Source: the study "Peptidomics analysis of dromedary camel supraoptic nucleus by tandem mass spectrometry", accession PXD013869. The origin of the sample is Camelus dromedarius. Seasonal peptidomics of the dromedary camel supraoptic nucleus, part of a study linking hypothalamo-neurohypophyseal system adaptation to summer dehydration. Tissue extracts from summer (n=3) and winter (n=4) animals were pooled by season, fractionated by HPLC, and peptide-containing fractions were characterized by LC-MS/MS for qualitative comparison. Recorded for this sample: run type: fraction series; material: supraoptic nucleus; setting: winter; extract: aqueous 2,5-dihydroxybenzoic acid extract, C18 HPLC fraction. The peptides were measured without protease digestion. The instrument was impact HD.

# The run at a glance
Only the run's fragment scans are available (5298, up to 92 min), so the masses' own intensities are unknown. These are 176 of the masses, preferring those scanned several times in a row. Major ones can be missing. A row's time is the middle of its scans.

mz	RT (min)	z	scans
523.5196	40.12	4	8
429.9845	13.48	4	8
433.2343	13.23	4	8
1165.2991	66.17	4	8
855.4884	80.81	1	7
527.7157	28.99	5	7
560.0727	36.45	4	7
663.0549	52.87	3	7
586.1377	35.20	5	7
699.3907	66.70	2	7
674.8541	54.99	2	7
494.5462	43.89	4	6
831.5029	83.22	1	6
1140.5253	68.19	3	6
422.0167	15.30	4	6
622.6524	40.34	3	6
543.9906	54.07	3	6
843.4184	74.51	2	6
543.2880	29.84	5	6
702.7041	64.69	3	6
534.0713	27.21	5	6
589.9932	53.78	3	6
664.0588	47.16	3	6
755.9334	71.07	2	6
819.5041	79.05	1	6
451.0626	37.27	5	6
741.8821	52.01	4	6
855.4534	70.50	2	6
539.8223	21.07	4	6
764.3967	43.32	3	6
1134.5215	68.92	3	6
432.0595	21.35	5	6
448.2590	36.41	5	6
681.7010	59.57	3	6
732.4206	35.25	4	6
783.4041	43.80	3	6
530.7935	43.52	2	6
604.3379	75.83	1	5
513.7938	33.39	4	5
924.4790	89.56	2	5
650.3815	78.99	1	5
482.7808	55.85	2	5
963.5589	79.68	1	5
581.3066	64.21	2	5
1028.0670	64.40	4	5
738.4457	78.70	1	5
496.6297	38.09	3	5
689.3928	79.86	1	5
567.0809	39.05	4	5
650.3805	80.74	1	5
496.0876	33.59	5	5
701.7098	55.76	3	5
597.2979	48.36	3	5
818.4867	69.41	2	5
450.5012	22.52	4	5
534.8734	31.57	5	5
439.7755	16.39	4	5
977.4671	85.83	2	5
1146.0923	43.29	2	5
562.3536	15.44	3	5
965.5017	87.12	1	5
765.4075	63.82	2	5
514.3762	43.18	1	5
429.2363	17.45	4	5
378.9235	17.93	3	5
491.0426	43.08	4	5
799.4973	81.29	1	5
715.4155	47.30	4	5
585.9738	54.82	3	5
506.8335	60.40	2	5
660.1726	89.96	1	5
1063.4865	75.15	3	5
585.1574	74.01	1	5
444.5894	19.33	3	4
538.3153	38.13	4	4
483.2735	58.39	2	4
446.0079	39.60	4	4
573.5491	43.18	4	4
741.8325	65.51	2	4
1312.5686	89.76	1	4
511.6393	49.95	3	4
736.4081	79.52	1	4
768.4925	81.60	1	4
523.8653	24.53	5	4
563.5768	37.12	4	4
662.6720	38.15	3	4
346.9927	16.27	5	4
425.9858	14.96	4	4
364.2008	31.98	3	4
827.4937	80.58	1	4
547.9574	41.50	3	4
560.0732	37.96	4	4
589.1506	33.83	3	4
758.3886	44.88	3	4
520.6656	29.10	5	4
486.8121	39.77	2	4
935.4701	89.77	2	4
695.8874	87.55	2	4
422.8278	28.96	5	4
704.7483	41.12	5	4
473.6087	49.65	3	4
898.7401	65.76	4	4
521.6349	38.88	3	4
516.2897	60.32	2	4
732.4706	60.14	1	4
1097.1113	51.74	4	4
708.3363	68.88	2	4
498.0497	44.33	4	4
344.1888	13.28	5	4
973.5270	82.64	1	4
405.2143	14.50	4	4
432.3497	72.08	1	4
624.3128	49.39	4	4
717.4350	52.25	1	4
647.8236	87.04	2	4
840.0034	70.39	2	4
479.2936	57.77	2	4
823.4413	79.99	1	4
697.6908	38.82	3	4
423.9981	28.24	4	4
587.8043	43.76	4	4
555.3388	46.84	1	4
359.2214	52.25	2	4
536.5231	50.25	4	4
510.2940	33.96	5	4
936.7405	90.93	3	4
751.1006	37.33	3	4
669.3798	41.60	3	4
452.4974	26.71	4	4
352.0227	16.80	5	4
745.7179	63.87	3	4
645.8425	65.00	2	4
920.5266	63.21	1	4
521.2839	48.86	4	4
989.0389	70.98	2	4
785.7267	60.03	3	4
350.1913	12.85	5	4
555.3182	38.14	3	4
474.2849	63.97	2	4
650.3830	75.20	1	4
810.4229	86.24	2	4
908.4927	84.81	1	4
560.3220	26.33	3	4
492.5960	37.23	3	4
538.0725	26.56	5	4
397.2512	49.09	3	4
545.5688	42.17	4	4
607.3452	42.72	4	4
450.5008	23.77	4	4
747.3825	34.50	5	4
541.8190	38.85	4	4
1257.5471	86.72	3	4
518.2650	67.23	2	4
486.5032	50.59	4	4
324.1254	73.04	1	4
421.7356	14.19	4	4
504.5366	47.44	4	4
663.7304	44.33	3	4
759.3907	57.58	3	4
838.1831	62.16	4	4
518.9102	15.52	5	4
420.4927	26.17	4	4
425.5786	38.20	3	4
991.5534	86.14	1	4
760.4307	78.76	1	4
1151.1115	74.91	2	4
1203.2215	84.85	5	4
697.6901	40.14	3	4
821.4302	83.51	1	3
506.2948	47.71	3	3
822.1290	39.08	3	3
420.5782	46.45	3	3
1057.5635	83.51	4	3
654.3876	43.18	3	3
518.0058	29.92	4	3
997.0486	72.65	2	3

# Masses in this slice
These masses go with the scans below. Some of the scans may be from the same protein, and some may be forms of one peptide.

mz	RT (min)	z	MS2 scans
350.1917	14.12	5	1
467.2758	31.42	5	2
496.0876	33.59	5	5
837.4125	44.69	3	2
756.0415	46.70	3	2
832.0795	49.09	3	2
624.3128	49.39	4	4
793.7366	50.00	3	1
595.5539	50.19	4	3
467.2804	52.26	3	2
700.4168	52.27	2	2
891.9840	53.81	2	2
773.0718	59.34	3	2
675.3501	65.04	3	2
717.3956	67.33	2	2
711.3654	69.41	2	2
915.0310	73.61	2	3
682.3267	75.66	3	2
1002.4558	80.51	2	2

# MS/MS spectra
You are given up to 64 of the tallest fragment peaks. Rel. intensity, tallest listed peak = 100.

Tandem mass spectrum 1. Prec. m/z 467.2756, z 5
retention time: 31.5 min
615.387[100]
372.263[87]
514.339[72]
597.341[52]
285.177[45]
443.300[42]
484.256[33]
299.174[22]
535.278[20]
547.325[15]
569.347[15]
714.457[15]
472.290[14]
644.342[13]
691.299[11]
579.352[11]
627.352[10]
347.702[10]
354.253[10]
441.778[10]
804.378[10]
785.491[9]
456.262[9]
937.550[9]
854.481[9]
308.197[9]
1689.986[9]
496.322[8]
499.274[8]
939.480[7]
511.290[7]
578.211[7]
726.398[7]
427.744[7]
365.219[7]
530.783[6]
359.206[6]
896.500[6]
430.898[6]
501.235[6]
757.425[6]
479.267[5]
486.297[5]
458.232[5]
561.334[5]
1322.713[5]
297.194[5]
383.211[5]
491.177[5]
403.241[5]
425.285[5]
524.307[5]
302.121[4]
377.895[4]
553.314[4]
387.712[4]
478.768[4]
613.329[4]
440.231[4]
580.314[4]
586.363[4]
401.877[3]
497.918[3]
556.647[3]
Hits:
1. PERTIPITREEKPAVTAAPKK [high]
Assignments:
297.19,int(KPA)
299.17,b(5)^2
308.20,y(6)^2
347.70,b(6)^2
354.25,y(3)-18
372.26,y(3)
383.21,b(3)
441.78,y(9)^2
443.30,y(4)
456.26,a(4)
484.26,b(4)
511.29,int(PAVTAA)
514.34,y(5)
524.31,b(9)-17^2
569.35,a(5)
580.31,b(5)-17
597.34,b(5)
615.39,y(6)
714.46,y(7)
785.49,y(8)
1322.71,b(11)

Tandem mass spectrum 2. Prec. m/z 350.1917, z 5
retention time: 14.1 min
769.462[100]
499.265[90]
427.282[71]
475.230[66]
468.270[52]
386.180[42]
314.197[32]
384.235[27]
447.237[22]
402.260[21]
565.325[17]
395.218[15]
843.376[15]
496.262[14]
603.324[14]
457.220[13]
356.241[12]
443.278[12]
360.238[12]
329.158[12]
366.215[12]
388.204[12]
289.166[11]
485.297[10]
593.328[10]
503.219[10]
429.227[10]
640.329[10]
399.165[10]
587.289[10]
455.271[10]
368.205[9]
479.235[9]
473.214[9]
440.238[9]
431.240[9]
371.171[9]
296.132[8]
Hits: not identified

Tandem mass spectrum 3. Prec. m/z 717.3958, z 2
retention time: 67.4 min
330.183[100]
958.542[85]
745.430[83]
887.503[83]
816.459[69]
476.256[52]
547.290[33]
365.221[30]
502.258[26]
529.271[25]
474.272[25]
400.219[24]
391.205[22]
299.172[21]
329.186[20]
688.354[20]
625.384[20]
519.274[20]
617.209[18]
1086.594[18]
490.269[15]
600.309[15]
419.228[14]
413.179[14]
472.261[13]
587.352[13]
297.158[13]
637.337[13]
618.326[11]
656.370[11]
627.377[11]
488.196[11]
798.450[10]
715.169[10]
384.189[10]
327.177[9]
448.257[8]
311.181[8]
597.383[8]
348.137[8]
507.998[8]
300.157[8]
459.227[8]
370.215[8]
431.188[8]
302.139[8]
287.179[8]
Hits:
1. FTVQAAAGTLREVA [high]
Assignments:
299.17,int(VQA)
300.16,y(3)-18
329.19,int(TVQ)
330.18,b(3)-18
400.22,y(8)-17^2
448.26,a(4)
459.23,b(4)-17
474.27,y(4)
476.26,b(4)
529.27,b(5)-18
547.29,b(5)
587.35,y(5)
600.31,b(6)-18
618.33,b(6)
745.43,y(7)
798.45,y(8)-18
816.46,y(8)
887.50,y(9)
958.54,y(10)
1086.59,y(11)

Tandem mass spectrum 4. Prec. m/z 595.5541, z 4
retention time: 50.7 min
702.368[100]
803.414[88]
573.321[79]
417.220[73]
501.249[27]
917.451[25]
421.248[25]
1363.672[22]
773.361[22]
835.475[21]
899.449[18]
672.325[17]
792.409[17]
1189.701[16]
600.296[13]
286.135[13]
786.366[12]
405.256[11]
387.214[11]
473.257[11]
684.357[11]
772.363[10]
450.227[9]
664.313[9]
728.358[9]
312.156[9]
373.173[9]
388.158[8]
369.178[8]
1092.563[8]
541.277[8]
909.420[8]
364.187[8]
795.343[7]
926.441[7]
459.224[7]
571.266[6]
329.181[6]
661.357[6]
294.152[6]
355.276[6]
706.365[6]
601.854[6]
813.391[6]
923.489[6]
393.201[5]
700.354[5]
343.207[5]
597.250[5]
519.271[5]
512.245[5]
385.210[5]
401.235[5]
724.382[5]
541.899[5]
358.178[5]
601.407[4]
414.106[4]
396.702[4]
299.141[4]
Hits:
1. IYSHYKQATVGDVNTERPGML [high]
Assignments:
364.19,b(3)
373.17,int(TVGD)
393.20,y(7)-18^2
396.70,b(6)^2
417.22,y(4)
450.23,y(8)-18^2
459.22,y(8)^2
473.26,a(4)
501.25,b(4)
573.32,y(5)
664.31,b(5)
684.36,y(6)-18
702.37,y(6)
706.37,b(19)^3
792.41,b(6)
803.41,y(7)
899.45,y(8)-18
917.45,y(8)
1092.56,b(9)
1363.67,b(12)

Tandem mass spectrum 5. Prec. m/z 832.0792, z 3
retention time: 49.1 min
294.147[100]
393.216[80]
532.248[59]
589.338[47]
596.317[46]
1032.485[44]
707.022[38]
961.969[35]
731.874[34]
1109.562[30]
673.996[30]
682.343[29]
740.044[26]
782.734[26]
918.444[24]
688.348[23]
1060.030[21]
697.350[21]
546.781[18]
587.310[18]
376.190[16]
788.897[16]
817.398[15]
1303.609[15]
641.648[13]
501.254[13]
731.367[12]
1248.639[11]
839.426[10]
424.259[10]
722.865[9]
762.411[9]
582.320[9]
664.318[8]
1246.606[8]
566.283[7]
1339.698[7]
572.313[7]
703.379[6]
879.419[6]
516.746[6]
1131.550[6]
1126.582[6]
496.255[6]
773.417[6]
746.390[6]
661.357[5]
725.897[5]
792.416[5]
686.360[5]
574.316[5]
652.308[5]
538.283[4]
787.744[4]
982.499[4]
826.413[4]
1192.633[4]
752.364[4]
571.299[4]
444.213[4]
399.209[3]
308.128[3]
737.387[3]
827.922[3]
Against scan 4, this peptide measures about 115.03 Da heavier. Shared peaks include that scan's b(4), b(5) and b(6). Shifted by that mass: that scan's y(4) to 532.25 (y(5) here), y(5) to 688.35 (y(6) here), y(6) to 817.40 (y(7) here), y(7) to 918.44 (y(8) here), y(8) to 1032.49 (y(9) here).
Hits:
1. IYSHYKQATVGDVNTERPGMLD [high]
Assignments:
399.21,int(PGML)
444.21,int(VNTE)
496.26,b(8)^2
501.25,b(4)
516.75,y(9)^2
532.25,y(5)
546.78,b(9)^2
566.28,y(10)^2
587.31,b(10)-18^2
596.32,b(10)^2
652.31,y(12)^2
664.32,b(5)
682.34,b(12)^2
688.35,y(6)
722.87,b(13)-18^2
731.87,b(13)^2
752.36,y(14)^2
788.90,b(14)^2
792.42,b(6)
817.40,y(7)
826.41,p-17^3
839.43,b(15)^2
918.44,y(8)
1032.49,y(9)
1131.55,y(10)
1248.64,b(11)
1303.61,y(12)

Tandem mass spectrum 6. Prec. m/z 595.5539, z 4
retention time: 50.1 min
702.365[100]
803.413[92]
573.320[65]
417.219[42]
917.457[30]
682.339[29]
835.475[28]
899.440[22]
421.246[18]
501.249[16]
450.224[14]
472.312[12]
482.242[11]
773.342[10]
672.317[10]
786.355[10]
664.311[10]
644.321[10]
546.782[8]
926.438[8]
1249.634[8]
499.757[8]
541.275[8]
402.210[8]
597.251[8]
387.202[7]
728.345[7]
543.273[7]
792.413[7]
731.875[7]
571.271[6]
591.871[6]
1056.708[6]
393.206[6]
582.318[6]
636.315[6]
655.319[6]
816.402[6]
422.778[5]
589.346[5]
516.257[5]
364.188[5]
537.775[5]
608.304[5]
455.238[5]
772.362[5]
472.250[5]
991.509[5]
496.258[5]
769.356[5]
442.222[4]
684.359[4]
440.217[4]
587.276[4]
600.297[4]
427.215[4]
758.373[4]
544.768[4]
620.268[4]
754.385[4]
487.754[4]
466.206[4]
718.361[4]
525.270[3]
The same precursor as scan 4. Shared peaks include scan 4's b(4), b(5), b(6), y(4), y(5), y(6), y(7) and y(8).
Hits:
1. IYSHYKQATVGDVNTERPGML [high]
Assignments:
364.19,b(3)
387.20,int(TER)
393.21,y(7)-18^2
402.21,y(7)^2
417.22,y(4)
450.22,y(8)-18^2
496.26,b(8)^2
499.76,y(9)-18^2
501.25,b(4)
516.26,int(SHYK)
537.78,b(9)-18^2
546.78,b(9)^2
573.32,y(5)
636.32,a(5)
644.32,y(12)^2
664.31,b(5)
682.34,b(12)^2
684.36,y(6)-18
702.37,y(6)
731.88,b(13)^2
792.41,b(6)
803.41,y(7)
899.44,y(8)-18
917.46,y(8)
991.51,b(8)

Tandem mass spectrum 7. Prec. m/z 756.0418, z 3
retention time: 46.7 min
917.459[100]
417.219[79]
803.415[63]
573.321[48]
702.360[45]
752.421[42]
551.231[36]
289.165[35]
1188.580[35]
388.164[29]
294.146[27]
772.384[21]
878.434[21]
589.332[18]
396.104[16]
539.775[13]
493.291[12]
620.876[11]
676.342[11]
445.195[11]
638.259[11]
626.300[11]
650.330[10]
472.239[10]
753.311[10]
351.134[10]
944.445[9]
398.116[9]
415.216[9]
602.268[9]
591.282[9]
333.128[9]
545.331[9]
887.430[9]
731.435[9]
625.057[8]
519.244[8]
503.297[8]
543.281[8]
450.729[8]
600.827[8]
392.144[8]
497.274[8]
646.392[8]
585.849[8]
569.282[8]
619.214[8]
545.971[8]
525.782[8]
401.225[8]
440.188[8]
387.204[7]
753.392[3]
Compared with scan 6, the neutral mass is about 113.08 Da lighter. Shared peaks include that scan's y(4), y(5), y(6), y(7) and y(8). Moved by the same mass: that scan's b(4) to 388.16 (b(3) here), b(5) to 551.23 (b(4) here), b(8) to 878.43 (b(7) here).
Hits:
1. YSHYKQATVGDVNTERPGML [fairly high]
Assignments:
387.20,int(TER)
388.16,b(3)
417.22,y(4)
539.78,b(9)^2
551.23,b(4)
573.32,y(5)
702.36,y(6)
803.42,y(7)
878.43,b(7)
917.46,y(8)
1188.58,y(11)

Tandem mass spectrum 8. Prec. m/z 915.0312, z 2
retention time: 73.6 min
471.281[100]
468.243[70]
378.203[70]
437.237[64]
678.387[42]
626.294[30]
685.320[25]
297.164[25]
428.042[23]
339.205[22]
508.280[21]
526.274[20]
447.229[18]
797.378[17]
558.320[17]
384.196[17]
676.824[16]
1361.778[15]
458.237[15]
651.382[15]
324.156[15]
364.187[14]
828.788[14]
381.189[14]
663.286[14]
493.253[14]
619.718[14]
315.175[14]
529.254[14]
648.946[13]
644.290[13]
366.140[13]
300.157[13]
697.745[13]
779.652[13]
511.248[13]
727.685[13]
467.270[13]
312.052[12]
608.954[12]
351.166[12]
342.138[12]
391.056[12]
Hits:
1. GLAPEPLPPVKATSPLIE [fairly high]
Assignments:
324.16,int(PEP)
339.21,b(4)
468.24,b(5)
471.28,y(4)
558.32,y(5)
678.39,b(7)
1361.78,y(13)

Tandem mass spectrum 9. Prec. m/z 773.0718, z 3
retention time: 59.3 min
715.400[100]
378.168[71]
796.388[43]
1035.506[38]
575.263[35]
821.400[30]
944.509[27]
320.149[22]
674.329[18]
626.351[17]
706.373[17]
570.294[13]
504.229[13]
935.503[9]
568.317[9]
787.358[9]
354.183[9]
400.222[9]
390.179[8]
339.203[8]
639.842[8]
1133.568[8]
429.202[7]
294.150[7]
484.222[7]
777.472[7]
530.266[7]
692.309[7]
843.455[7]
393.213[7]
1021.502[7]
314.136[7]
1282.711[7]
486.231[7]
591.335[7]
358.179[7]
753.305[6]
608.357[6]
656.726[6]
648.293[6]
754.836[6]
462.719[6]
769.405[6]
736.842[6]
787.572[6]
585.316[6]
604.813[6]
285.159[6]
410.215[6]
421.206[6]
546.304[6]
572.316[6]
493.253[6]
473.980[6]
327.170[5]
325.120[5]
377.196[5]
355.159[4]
Hits:
1. FLKMADSGGQPQLTQPGKLTEA [fairly high]
Assignments:
320.15,y(3)
327.17,int(TQP)
339.20,int(PQL)
568.32,int(PQLTQ)
591.34,b(5)
626.35,int(PGKLTE)
706.37,b(6)
715.40,y(7)
843.46,y(8)
944.51,y(9)
1035.51,b(10)
1282.71,y(12)

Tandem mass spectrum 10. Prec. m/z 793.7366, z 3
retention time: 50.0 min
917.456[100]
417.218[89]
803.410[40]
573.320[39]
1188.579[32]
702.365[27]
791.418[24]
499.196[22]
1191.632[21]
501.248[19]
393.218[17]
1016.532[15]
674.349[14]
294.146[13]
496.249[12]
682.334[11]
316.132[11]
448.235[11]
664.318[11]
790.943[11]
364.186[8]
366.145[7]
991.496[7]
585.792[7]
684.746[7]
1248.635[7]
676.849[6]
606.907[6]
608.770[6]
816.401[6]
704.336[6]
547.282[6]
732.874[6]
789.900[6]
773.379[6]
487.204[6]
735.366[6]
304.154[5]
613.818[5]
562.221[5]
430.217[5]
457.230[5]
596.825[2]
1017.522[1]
The same neutral mass as scan 4, in a different charge state. Recurring here: that scan's b(3), b(4), b(5), y(4), y(5), y(6), y(7) and y(8).
Hits:
1. IYSHYKQATVGDVNTERPGML [high]
Assignments:
364.19,b(3)
417.22,y(4)
496.25,b(8)^2
501.25,b(4)
573.32,y(5)
585.79,y(11)-18^2
664.32,b(5)
682.33,b(12)^2
702.37,y(6)
803.41,y(7)
917.46,y(8)
991.50,b(8)
1016.53,y(9)
1188.58,y(11)
1191.63,b(10)
1248.64,b(11)

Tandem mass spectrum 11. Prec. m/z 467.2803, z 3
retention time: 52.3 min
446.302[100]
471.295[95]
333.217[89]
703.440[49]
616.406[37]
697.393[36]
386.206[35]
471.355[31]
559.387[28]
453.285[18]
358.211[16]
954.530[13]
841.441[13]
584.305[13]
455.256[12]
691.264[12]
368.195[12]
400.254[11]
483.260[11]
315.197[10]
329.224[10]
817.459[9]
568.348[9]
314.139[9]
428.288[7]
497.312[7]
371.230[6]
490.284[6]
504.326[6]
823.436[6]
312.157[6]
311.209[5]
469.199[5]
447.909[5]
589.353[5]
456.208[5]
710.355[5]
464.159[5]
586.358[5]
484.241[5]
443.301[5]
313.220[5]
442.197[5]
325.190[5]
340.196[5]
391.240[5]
Hits:
1. IKASAPESGLLSKV [high]
Assignments:
313.22,b(3)
314.14,int(PES)
315.20,y(3)-18
333.22,y(3)
340.20,b(7)-18^2
358.21,int(KASA)
371.23,int(SGLL)
400.25,b(4)
428.29,y(4)-18
443.30,a(5)
446.30,y(4)
453.29,b(5)-18
471.30,b(5)
484.24,int(PESGL)
559.39,y(5)
568.35,b(6)
616.41,y(6)
697.39,b(7)
703.44,y(7)
823.44,b(9)-18
841.44,b(9)
954.53,b(10)

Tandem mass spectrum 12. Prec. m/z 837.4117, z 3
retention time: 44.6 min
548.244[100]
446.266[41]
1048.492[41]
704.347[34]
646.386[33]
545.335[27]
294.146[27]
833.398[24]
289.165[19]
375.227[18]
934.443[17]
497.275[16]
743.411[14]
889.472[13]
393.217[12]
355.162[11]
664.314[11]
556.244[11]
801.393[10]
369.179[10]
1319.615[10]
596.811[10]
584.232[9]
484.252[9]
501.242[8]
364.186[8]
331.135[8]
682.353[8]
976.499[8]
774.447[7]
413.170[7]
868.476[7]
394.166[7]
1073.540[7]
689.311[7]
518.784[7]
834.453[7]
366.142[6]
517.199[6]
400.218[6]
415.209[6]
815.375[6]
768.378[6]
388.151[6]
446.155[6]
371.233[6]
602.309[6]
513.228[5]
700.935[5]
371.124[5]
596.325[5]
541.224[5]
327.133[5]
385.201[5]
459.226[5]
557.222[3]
Compared with scan 5, the neutral mass is about 16.00 Da heavier. Recurring here: scan 5's b(4), b(5), b(10)^2 and b(12)^2. Moved by the same mass: that scan's y(5) to 548.24, y(6) to 704.35, y(7) to 833.40, y(8) to 934.44, y(9) to 1048.49.
Hits:
1. IYSHYKQATVGDVNTERPGM(+15.99)LD [fairly high]
Assignments:
364.19,b(3)
394.17,y(3)
501.24,b(4)
548.24,y(5)
596.33,b(10)^2
664.31,b(5)
682.35,b(12)^2
704.35,y(6)
815.38,y(7)-18
833.40,y(7)
934.44,y(8)
1048.49,y(9)
1319.62,y(12)

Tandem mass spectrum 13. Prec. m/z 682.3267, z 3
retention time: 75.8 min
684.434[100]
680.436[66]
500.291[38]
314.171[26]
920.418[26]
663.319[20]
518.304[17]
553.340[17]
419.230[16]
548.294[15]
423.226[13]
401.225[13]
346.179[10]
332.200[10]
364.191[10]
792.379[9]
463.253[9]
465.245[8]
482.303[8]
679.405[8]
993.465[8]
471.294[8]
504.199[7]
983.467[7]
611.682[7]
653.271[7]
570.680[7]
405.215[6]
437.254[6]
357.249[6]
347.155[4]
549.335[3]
Hits:
1. ALEPEDLSQAAEQDEMRL [fairly high]
Assignments:
314.17,b(3)
548.29,y(4)
663.32,y(5)
920.42,y(7)
983.47,b(9)

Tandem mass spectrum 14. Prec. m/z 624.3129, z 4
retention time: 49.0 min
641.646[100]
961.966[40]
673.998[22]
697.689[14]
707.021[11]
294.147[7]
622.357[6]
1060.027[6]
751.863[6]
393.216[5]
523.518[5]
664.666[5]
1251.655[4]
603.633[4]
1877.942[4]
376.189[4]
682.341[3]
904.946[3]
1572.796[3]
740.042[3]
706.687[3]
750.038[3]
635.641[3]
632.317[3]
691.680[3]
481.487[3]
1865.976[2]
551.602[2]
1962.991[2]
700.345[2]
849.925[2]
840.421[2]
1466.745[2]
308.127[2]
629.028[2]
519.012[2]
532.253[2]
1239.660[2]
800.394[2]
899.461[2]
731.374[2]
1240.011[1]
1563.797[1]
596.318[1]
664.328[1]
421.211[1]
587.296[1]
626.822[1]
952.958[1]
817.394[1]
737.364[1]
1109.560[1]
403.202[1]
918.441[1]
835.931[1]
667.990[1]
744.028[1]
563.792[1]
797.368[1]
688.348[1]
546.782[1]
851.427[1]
The same neutral mass as scan 5, at another charge and at about the same time. The peaks in common include scan 5's b(9)^2, b(10)^2, b(12)^2, y(5), y(6), y(7) and y(8).
Hits:
1. IYSHYKQATVGDVNTERPGMLD [fairly high]
Assignments:
532.25,y(5)
546.78,b(9)^2
596.32,b(10)^2
682.34,b(12)^2
688.35,y(6)
750.04,b(20)^3
817.39,y(7)
918.44,y(8)
1962.99,b(17)

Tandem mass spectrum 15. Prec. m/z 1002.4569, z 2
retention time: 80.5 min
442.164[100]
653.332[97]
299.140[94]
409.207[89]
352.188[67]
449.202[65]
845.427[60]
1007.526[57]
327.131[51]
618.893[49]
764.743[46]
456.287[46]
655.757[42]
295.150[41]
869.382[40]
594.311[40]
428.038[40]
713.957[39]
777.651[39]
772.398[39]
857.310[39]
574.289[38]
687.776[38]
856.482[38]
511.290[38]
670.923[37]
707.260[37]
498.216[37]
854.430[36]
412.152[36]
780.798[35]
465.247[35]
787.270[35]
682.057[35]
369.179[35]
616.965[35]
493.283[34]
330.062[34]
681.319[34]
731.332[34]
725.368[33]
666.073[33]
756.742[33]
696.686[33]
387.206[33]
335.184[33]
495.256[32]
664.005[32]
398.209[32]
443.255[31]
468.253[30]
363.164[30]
Hits:
1. YYDPSDEPIAEAPFKFD [medium]
Assignments:
299.14,a(2)
327.13,b(2)
369.18,int(AEAP)
409.21,y(3)
442.16,b(3)
653.33,y(5)
681.32,y(12)-17^2

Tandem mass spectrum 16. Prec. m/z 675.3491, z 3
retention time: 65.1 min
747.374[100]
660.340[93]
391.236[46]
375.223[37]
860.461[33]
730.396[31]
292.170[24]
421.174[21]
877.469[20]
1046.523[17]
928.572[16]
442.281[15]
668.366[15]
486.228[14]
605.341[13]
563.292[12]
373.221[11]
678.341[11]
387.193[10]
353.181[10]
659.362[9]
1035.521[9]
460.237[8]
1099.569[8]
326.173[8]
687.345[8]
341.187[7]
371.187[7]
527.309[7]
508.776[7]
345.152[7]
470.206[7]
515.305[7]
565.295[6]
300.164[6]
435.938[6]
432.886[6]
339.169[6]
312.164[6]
Hits:
1. YKVPNGAFTGEISPGMIKD [high]
Assignments:
292.17,b(2)
373.22,b(3)-18
375.22,y(3)
387.19,int(GEIS)
391.24,b(3)
563.29,y(5)
565.30,y(11)-18^2
659.36,b(6)
660.34,y(6)
730.40,b(7)
747.37,y(7)
860.46,y(8)
877.47,b(8)
1035.52,b(10)
1046.52,y(10)

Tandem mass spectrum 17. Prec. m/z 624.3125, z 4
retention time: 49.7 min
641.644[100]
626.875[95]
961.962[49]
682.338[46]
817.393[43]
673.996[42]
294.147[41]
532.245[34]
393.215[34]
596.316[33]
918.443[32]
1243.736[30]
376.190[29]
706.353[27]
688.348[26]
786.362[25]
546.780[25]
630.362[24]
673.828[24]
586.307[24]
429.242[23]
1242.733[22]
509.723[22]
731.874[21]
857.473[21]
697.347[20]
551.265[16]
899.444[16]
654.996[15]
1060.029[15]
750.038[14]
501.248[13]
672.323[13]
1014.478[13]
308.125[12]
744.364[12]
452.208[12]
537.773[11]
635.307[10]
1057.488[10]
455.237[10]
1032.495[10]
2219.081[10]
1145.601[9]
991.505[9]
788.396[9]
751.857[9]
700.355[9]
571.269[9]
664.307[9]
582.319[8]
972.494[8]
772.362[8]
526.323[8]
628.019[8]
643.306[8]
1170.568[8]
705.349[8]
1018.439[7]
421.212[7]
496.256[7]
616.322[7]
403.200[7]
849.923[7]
The same precursor as scan 14. The peaks in common include scan 14's b(9)^2, b(10)^2, b(12)^2, b(20)^3, y(5), y(6), y(7) and y(8).
Hits:
1. IYSHYKQATVGDVNTERPGMLD [high]
Assignments:
496.26,b(8)^2
501.25,b(4)
532.25,y(5)
537.77,b(9)-18^2
546.78,b(9)^2
596.32,b(10)^2
643.31,y(12)-18^2
655.00,b(17)^3
664.31,b(5)
673.83,b(12)-17^2
682.34,b(12)^2
688.35,y(6)
706.35,b(19)^3
731.87,b(13)^2
750.04,b(20)^3
817.39,y(7)
918.44,y(8)
991.51,b(8)
1014.48,y(9)-18
1032.50,y(9)

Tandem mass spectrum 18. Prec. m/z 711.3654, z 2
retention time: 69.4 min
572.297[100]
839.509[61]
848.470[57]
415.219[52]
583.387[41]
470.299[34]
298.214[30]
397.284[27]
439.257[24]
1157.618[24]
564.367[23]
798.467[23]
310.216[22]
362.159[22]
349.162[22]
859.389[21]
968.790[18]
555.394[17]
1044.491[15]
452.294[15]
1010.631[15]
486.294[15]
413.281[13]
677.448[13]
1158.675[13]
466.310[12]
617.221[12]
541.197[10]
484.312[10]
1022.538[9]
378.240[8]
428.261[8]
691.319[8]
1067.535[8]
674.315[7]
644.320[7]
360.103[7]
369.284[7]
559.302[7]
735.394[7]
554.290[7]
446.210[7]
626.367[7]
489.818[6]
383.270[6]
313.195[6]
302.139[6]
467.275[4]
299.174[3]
Hits:
1. GLKEMDNAGQLVF [fairly high]
Assignments:
378.24,y(3)
559.30,b(5)
674.32,b(6)
859.39,b(8)
1044.49,b(10)

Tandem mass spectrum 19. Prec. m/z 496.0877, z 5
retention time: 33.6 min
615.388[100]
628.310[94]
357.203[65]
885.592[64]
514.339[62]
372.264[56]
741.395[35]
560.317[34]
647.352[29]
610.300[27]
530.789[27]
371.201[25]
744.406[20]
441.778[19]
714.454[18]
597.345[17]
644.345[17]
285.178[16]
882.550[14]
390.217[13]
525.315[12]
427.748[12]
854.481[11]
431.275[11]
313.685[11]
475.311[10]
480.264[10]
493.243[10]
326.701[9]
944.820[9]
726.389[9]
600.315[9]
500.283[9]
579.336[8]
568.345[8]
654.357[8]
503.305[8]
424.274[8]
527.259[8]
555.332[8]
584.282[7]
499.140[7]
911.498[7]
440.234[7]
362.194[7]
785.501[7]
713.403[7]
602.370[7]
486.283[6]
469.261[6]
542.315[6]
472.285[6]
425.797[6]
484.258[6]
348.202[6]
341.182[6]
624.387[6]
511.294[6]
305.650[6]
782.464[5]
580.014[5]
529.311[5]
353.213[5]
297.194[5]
Against scan 1, the neutral mass is about 144.06 Da heavier. Shared peaks include scan 1's y(3), y(5), y(6), y(7), y(8) and y(9)^2. Shifted by that mass, divided by the ion's charge: scan 1's b(3) to 527.26 (b(5) here), b(4) to 628.31 (b(6) here), b(5) to 741.40 (b(7) here), b(5)^2 to 371.20 (b(7)^2 here).
Hits:
1. SGPERTIPITREEKPAVTAAPKK [fairly high]
Assignments:
297.19,int(KPA)
305.65,b(6)-18^2
341.18,int(TAAP)
362.19,b(7)-18^2
371.20,b(7)^2
372.26,y(3)
441.78,y(9)^2
484.26,int(PERT)
500.28,int(ERTI)
511.29,int(PAVTAA)
514.34,y(5)
527.26,b(5)
600.32,a(6)
610.30,b(6)-18
615.39,y(6)
628.31,b(6)
713.40,a(7)
714.45,y(7)
726.39,int(PITREE)
741.40,b(7)
785.50,y(8)
882.55,y(9)

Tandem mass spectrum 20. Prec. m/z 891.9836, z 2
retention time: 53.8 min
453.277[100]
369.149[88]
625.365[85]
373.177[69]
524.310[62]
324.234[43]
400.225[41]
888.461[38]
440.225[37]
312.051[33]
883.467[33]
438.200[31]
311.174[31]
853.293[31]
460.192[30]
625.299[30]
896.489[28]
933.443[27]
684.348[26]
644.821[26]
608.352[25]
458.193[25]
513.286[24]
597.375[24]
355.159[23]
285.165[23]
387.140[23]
Hits:
1. PLLEATPKLGDEKDVSA [fairly high]
Assignments:
324.23,b(3)
373.18,y(4)-18
453.28,b(4)
524.31,b(5)
625.37,b(6)
883.47,p-17^2
933.44,y(9)

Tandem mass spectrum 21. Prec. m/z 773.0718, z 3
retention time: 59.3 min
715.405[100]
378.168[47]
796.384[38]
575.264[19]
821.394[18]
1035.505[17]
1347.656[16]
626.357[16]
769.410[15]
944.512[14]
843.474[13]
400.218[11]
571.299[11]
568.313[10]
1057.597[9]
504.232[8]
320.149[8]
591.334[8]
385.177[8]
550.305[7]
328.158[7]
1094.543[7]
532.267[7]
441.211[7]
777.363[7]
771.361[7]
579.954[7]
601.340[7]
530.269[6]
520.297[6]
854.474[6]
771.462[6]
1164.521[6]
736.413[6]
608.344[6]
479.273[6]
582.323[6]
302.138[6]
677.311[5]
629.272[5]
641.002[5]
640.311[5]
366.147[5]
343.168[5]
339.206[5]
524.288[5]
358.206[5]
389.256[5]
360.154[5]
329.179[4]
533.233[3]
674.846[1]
Same precursor as scan 9 and at about the same time. Recurring here: scan 9's b(5), b(10), y(3), y(7), y(8) and y(9).
Hits:
1. FLKMADSGGQPQLTQPGKLTEA [fairly high]
Assignments:
302.14,y(3)-18
320.15,y(3)
339.21,int(PQL)
358.21,y(7)^2
389.26,b(3)
520.30,b(4)
568.31,int(PQLTQ)
591.33,b(5)
626.36,int(PGKLTE)
715.41,y(7)
843.47,y(8)
944.51,y(9)
1035.51,b(10)
1057.60,y(10)

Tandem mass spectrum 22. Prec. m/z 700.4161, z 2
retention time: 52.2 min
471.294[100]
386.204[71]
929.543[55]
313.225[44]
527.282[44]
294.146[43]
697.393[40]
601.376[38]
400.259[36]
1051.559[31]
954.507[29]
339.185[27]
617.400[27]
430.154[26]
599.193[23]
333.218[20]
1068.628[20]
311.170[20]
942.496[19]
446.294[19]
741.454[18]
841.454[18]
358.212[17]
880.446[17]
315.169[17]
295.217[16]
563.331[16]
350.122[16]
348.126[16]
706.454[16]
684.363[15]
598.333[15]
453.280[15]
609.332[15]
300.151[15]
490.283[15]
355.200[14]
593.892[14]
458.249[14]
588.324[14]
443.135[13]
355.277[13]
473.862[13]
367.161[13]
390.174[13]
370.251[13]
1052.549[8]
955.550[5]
Same neutral mass as scan 11, in a different charge state and at about the same time. Recurring here: scan 11's b(3), b(4), b(5), b(7), b(9), y(3) and y(4).
Hits:
1. IKASAPESGLLSKV [high]
Assignments:
295.22,b(3)-18
313.23,b(3)
333.22,y(3)
358.21,int(KASA)
400.26,b(4)
446.29,y(4)
453.28,b(5)-18
471.29,b(5)
697.39,b(7)
841.45,b(9)
929.54,y(9)
954.51,b(10)

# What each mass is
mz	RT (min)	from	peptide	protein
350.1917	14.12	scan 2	no label	-
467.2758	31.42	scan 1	PERTIPITREEKPAVTAAPKK	Alpha-crystallin B chain (A0A5N4C7R6)
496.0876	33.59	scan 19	SGPERTIPITREEKPAVTAAPKK	Alpha-crystallin B chain (A0A5N4C7R6)
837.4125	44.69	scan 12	IYSHYKQATVGDVNTERPGM(+15.99)LD	Acyl-CoA-binding protein (A0A5N4E7I5)
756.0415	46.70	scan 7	YSHYKQATVGDVNTERPGML	Acyl-CoA-binding protein (A0A5N4E7I5)
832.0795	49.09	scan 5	IYSHYKQATVGDVNTERPGMLD	Acyl-CoA-binding protein (A0A5N4E7I5)
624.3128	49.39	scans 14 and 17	IYSHYKQATVGDVNTERPGMLD	Acyl-CoA-binding protein (A0A5N4E7I5)
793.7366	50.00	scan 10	IYSHYKQATVGDVNTERPGML	Acyl-CoA-binding protein (A0A5N4E7I5)
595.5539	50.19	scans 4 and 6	IYSHYKQATVGDVNTERPGML	Acyl-CoA-binding protein (A0A5N4E7I5)
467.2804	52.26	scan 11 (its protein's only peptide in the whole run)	IKASAPESGLLSKV	Isochorismatase domain-containing protein 1 (A0A5N4EES0) (rests on one peptide)
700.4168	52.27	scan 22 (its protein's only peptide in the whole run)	IKASAPESGLLSKV	Isochorismatase domain-containing protein 1 (A0A5N4EES0) (rests on one peptide)
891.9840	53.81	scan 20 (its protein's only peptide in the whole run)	PLLEATPKLGDEKDVSA	Hsp90 co-chaperone Cdc37 (A0A5N4CL99) (rests on one peptide)
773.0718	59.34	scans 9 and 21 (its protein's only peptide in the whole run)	FLKMADSGGQPQLTQPGKLTEA	Protein NDRG2 (A0A5N4E3J5) (rests on one peptide)
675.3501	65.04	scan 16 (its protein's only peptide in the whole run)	YKVPNGAFTGEISPGMIKD	Triosephosphate isomerase (A0A5N4C6L9) (rests on one peptide)
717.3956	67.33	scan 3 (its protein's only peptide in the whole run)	FTVQAAAGTLREVA	Glutamate carboxypeptidase 2 (A0A5N4DMA0) (rests on one peptide)
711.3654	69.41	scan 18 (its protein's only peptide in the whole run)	GLKEMDNAGQLVF	Palmitoyl-protein thioesterase 1 (A0A5N4DAU0) (rests on one peptide)
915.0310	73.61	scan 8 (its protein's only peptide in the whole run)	GLAPEPLPPVKATSPLIE	Ankyrin-2 (rests on one peptide)
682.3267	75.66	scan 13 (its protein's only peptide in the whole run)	ALEPEDLSQAAEQDEMRL	Somatostatin (A0A5N4EHR1) (rests on one peptide)
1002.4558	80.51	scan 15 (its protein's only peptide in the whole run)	YYDPSDEPIAEAPFKFD (uncertain)	mitogen-activated protein kinase (A0A5N4CA50), if the peptide is right (rests on one peptide)

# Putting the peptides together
- Scans 1 and 19: 2 peptides of Alpha-crystallin B chain (Cadr_000028992, A0A5N4C7R6). These scans cover residues 218-240 of its 240 residues.
- Scans 4, 5, 6, 7, 10, 12, 14 and 17: 3 peptides of Acyl-CoA-binding protein (Cadr_000006694, A0A5N4E7I5). These scans cover residues 28-49 of its 87 residues.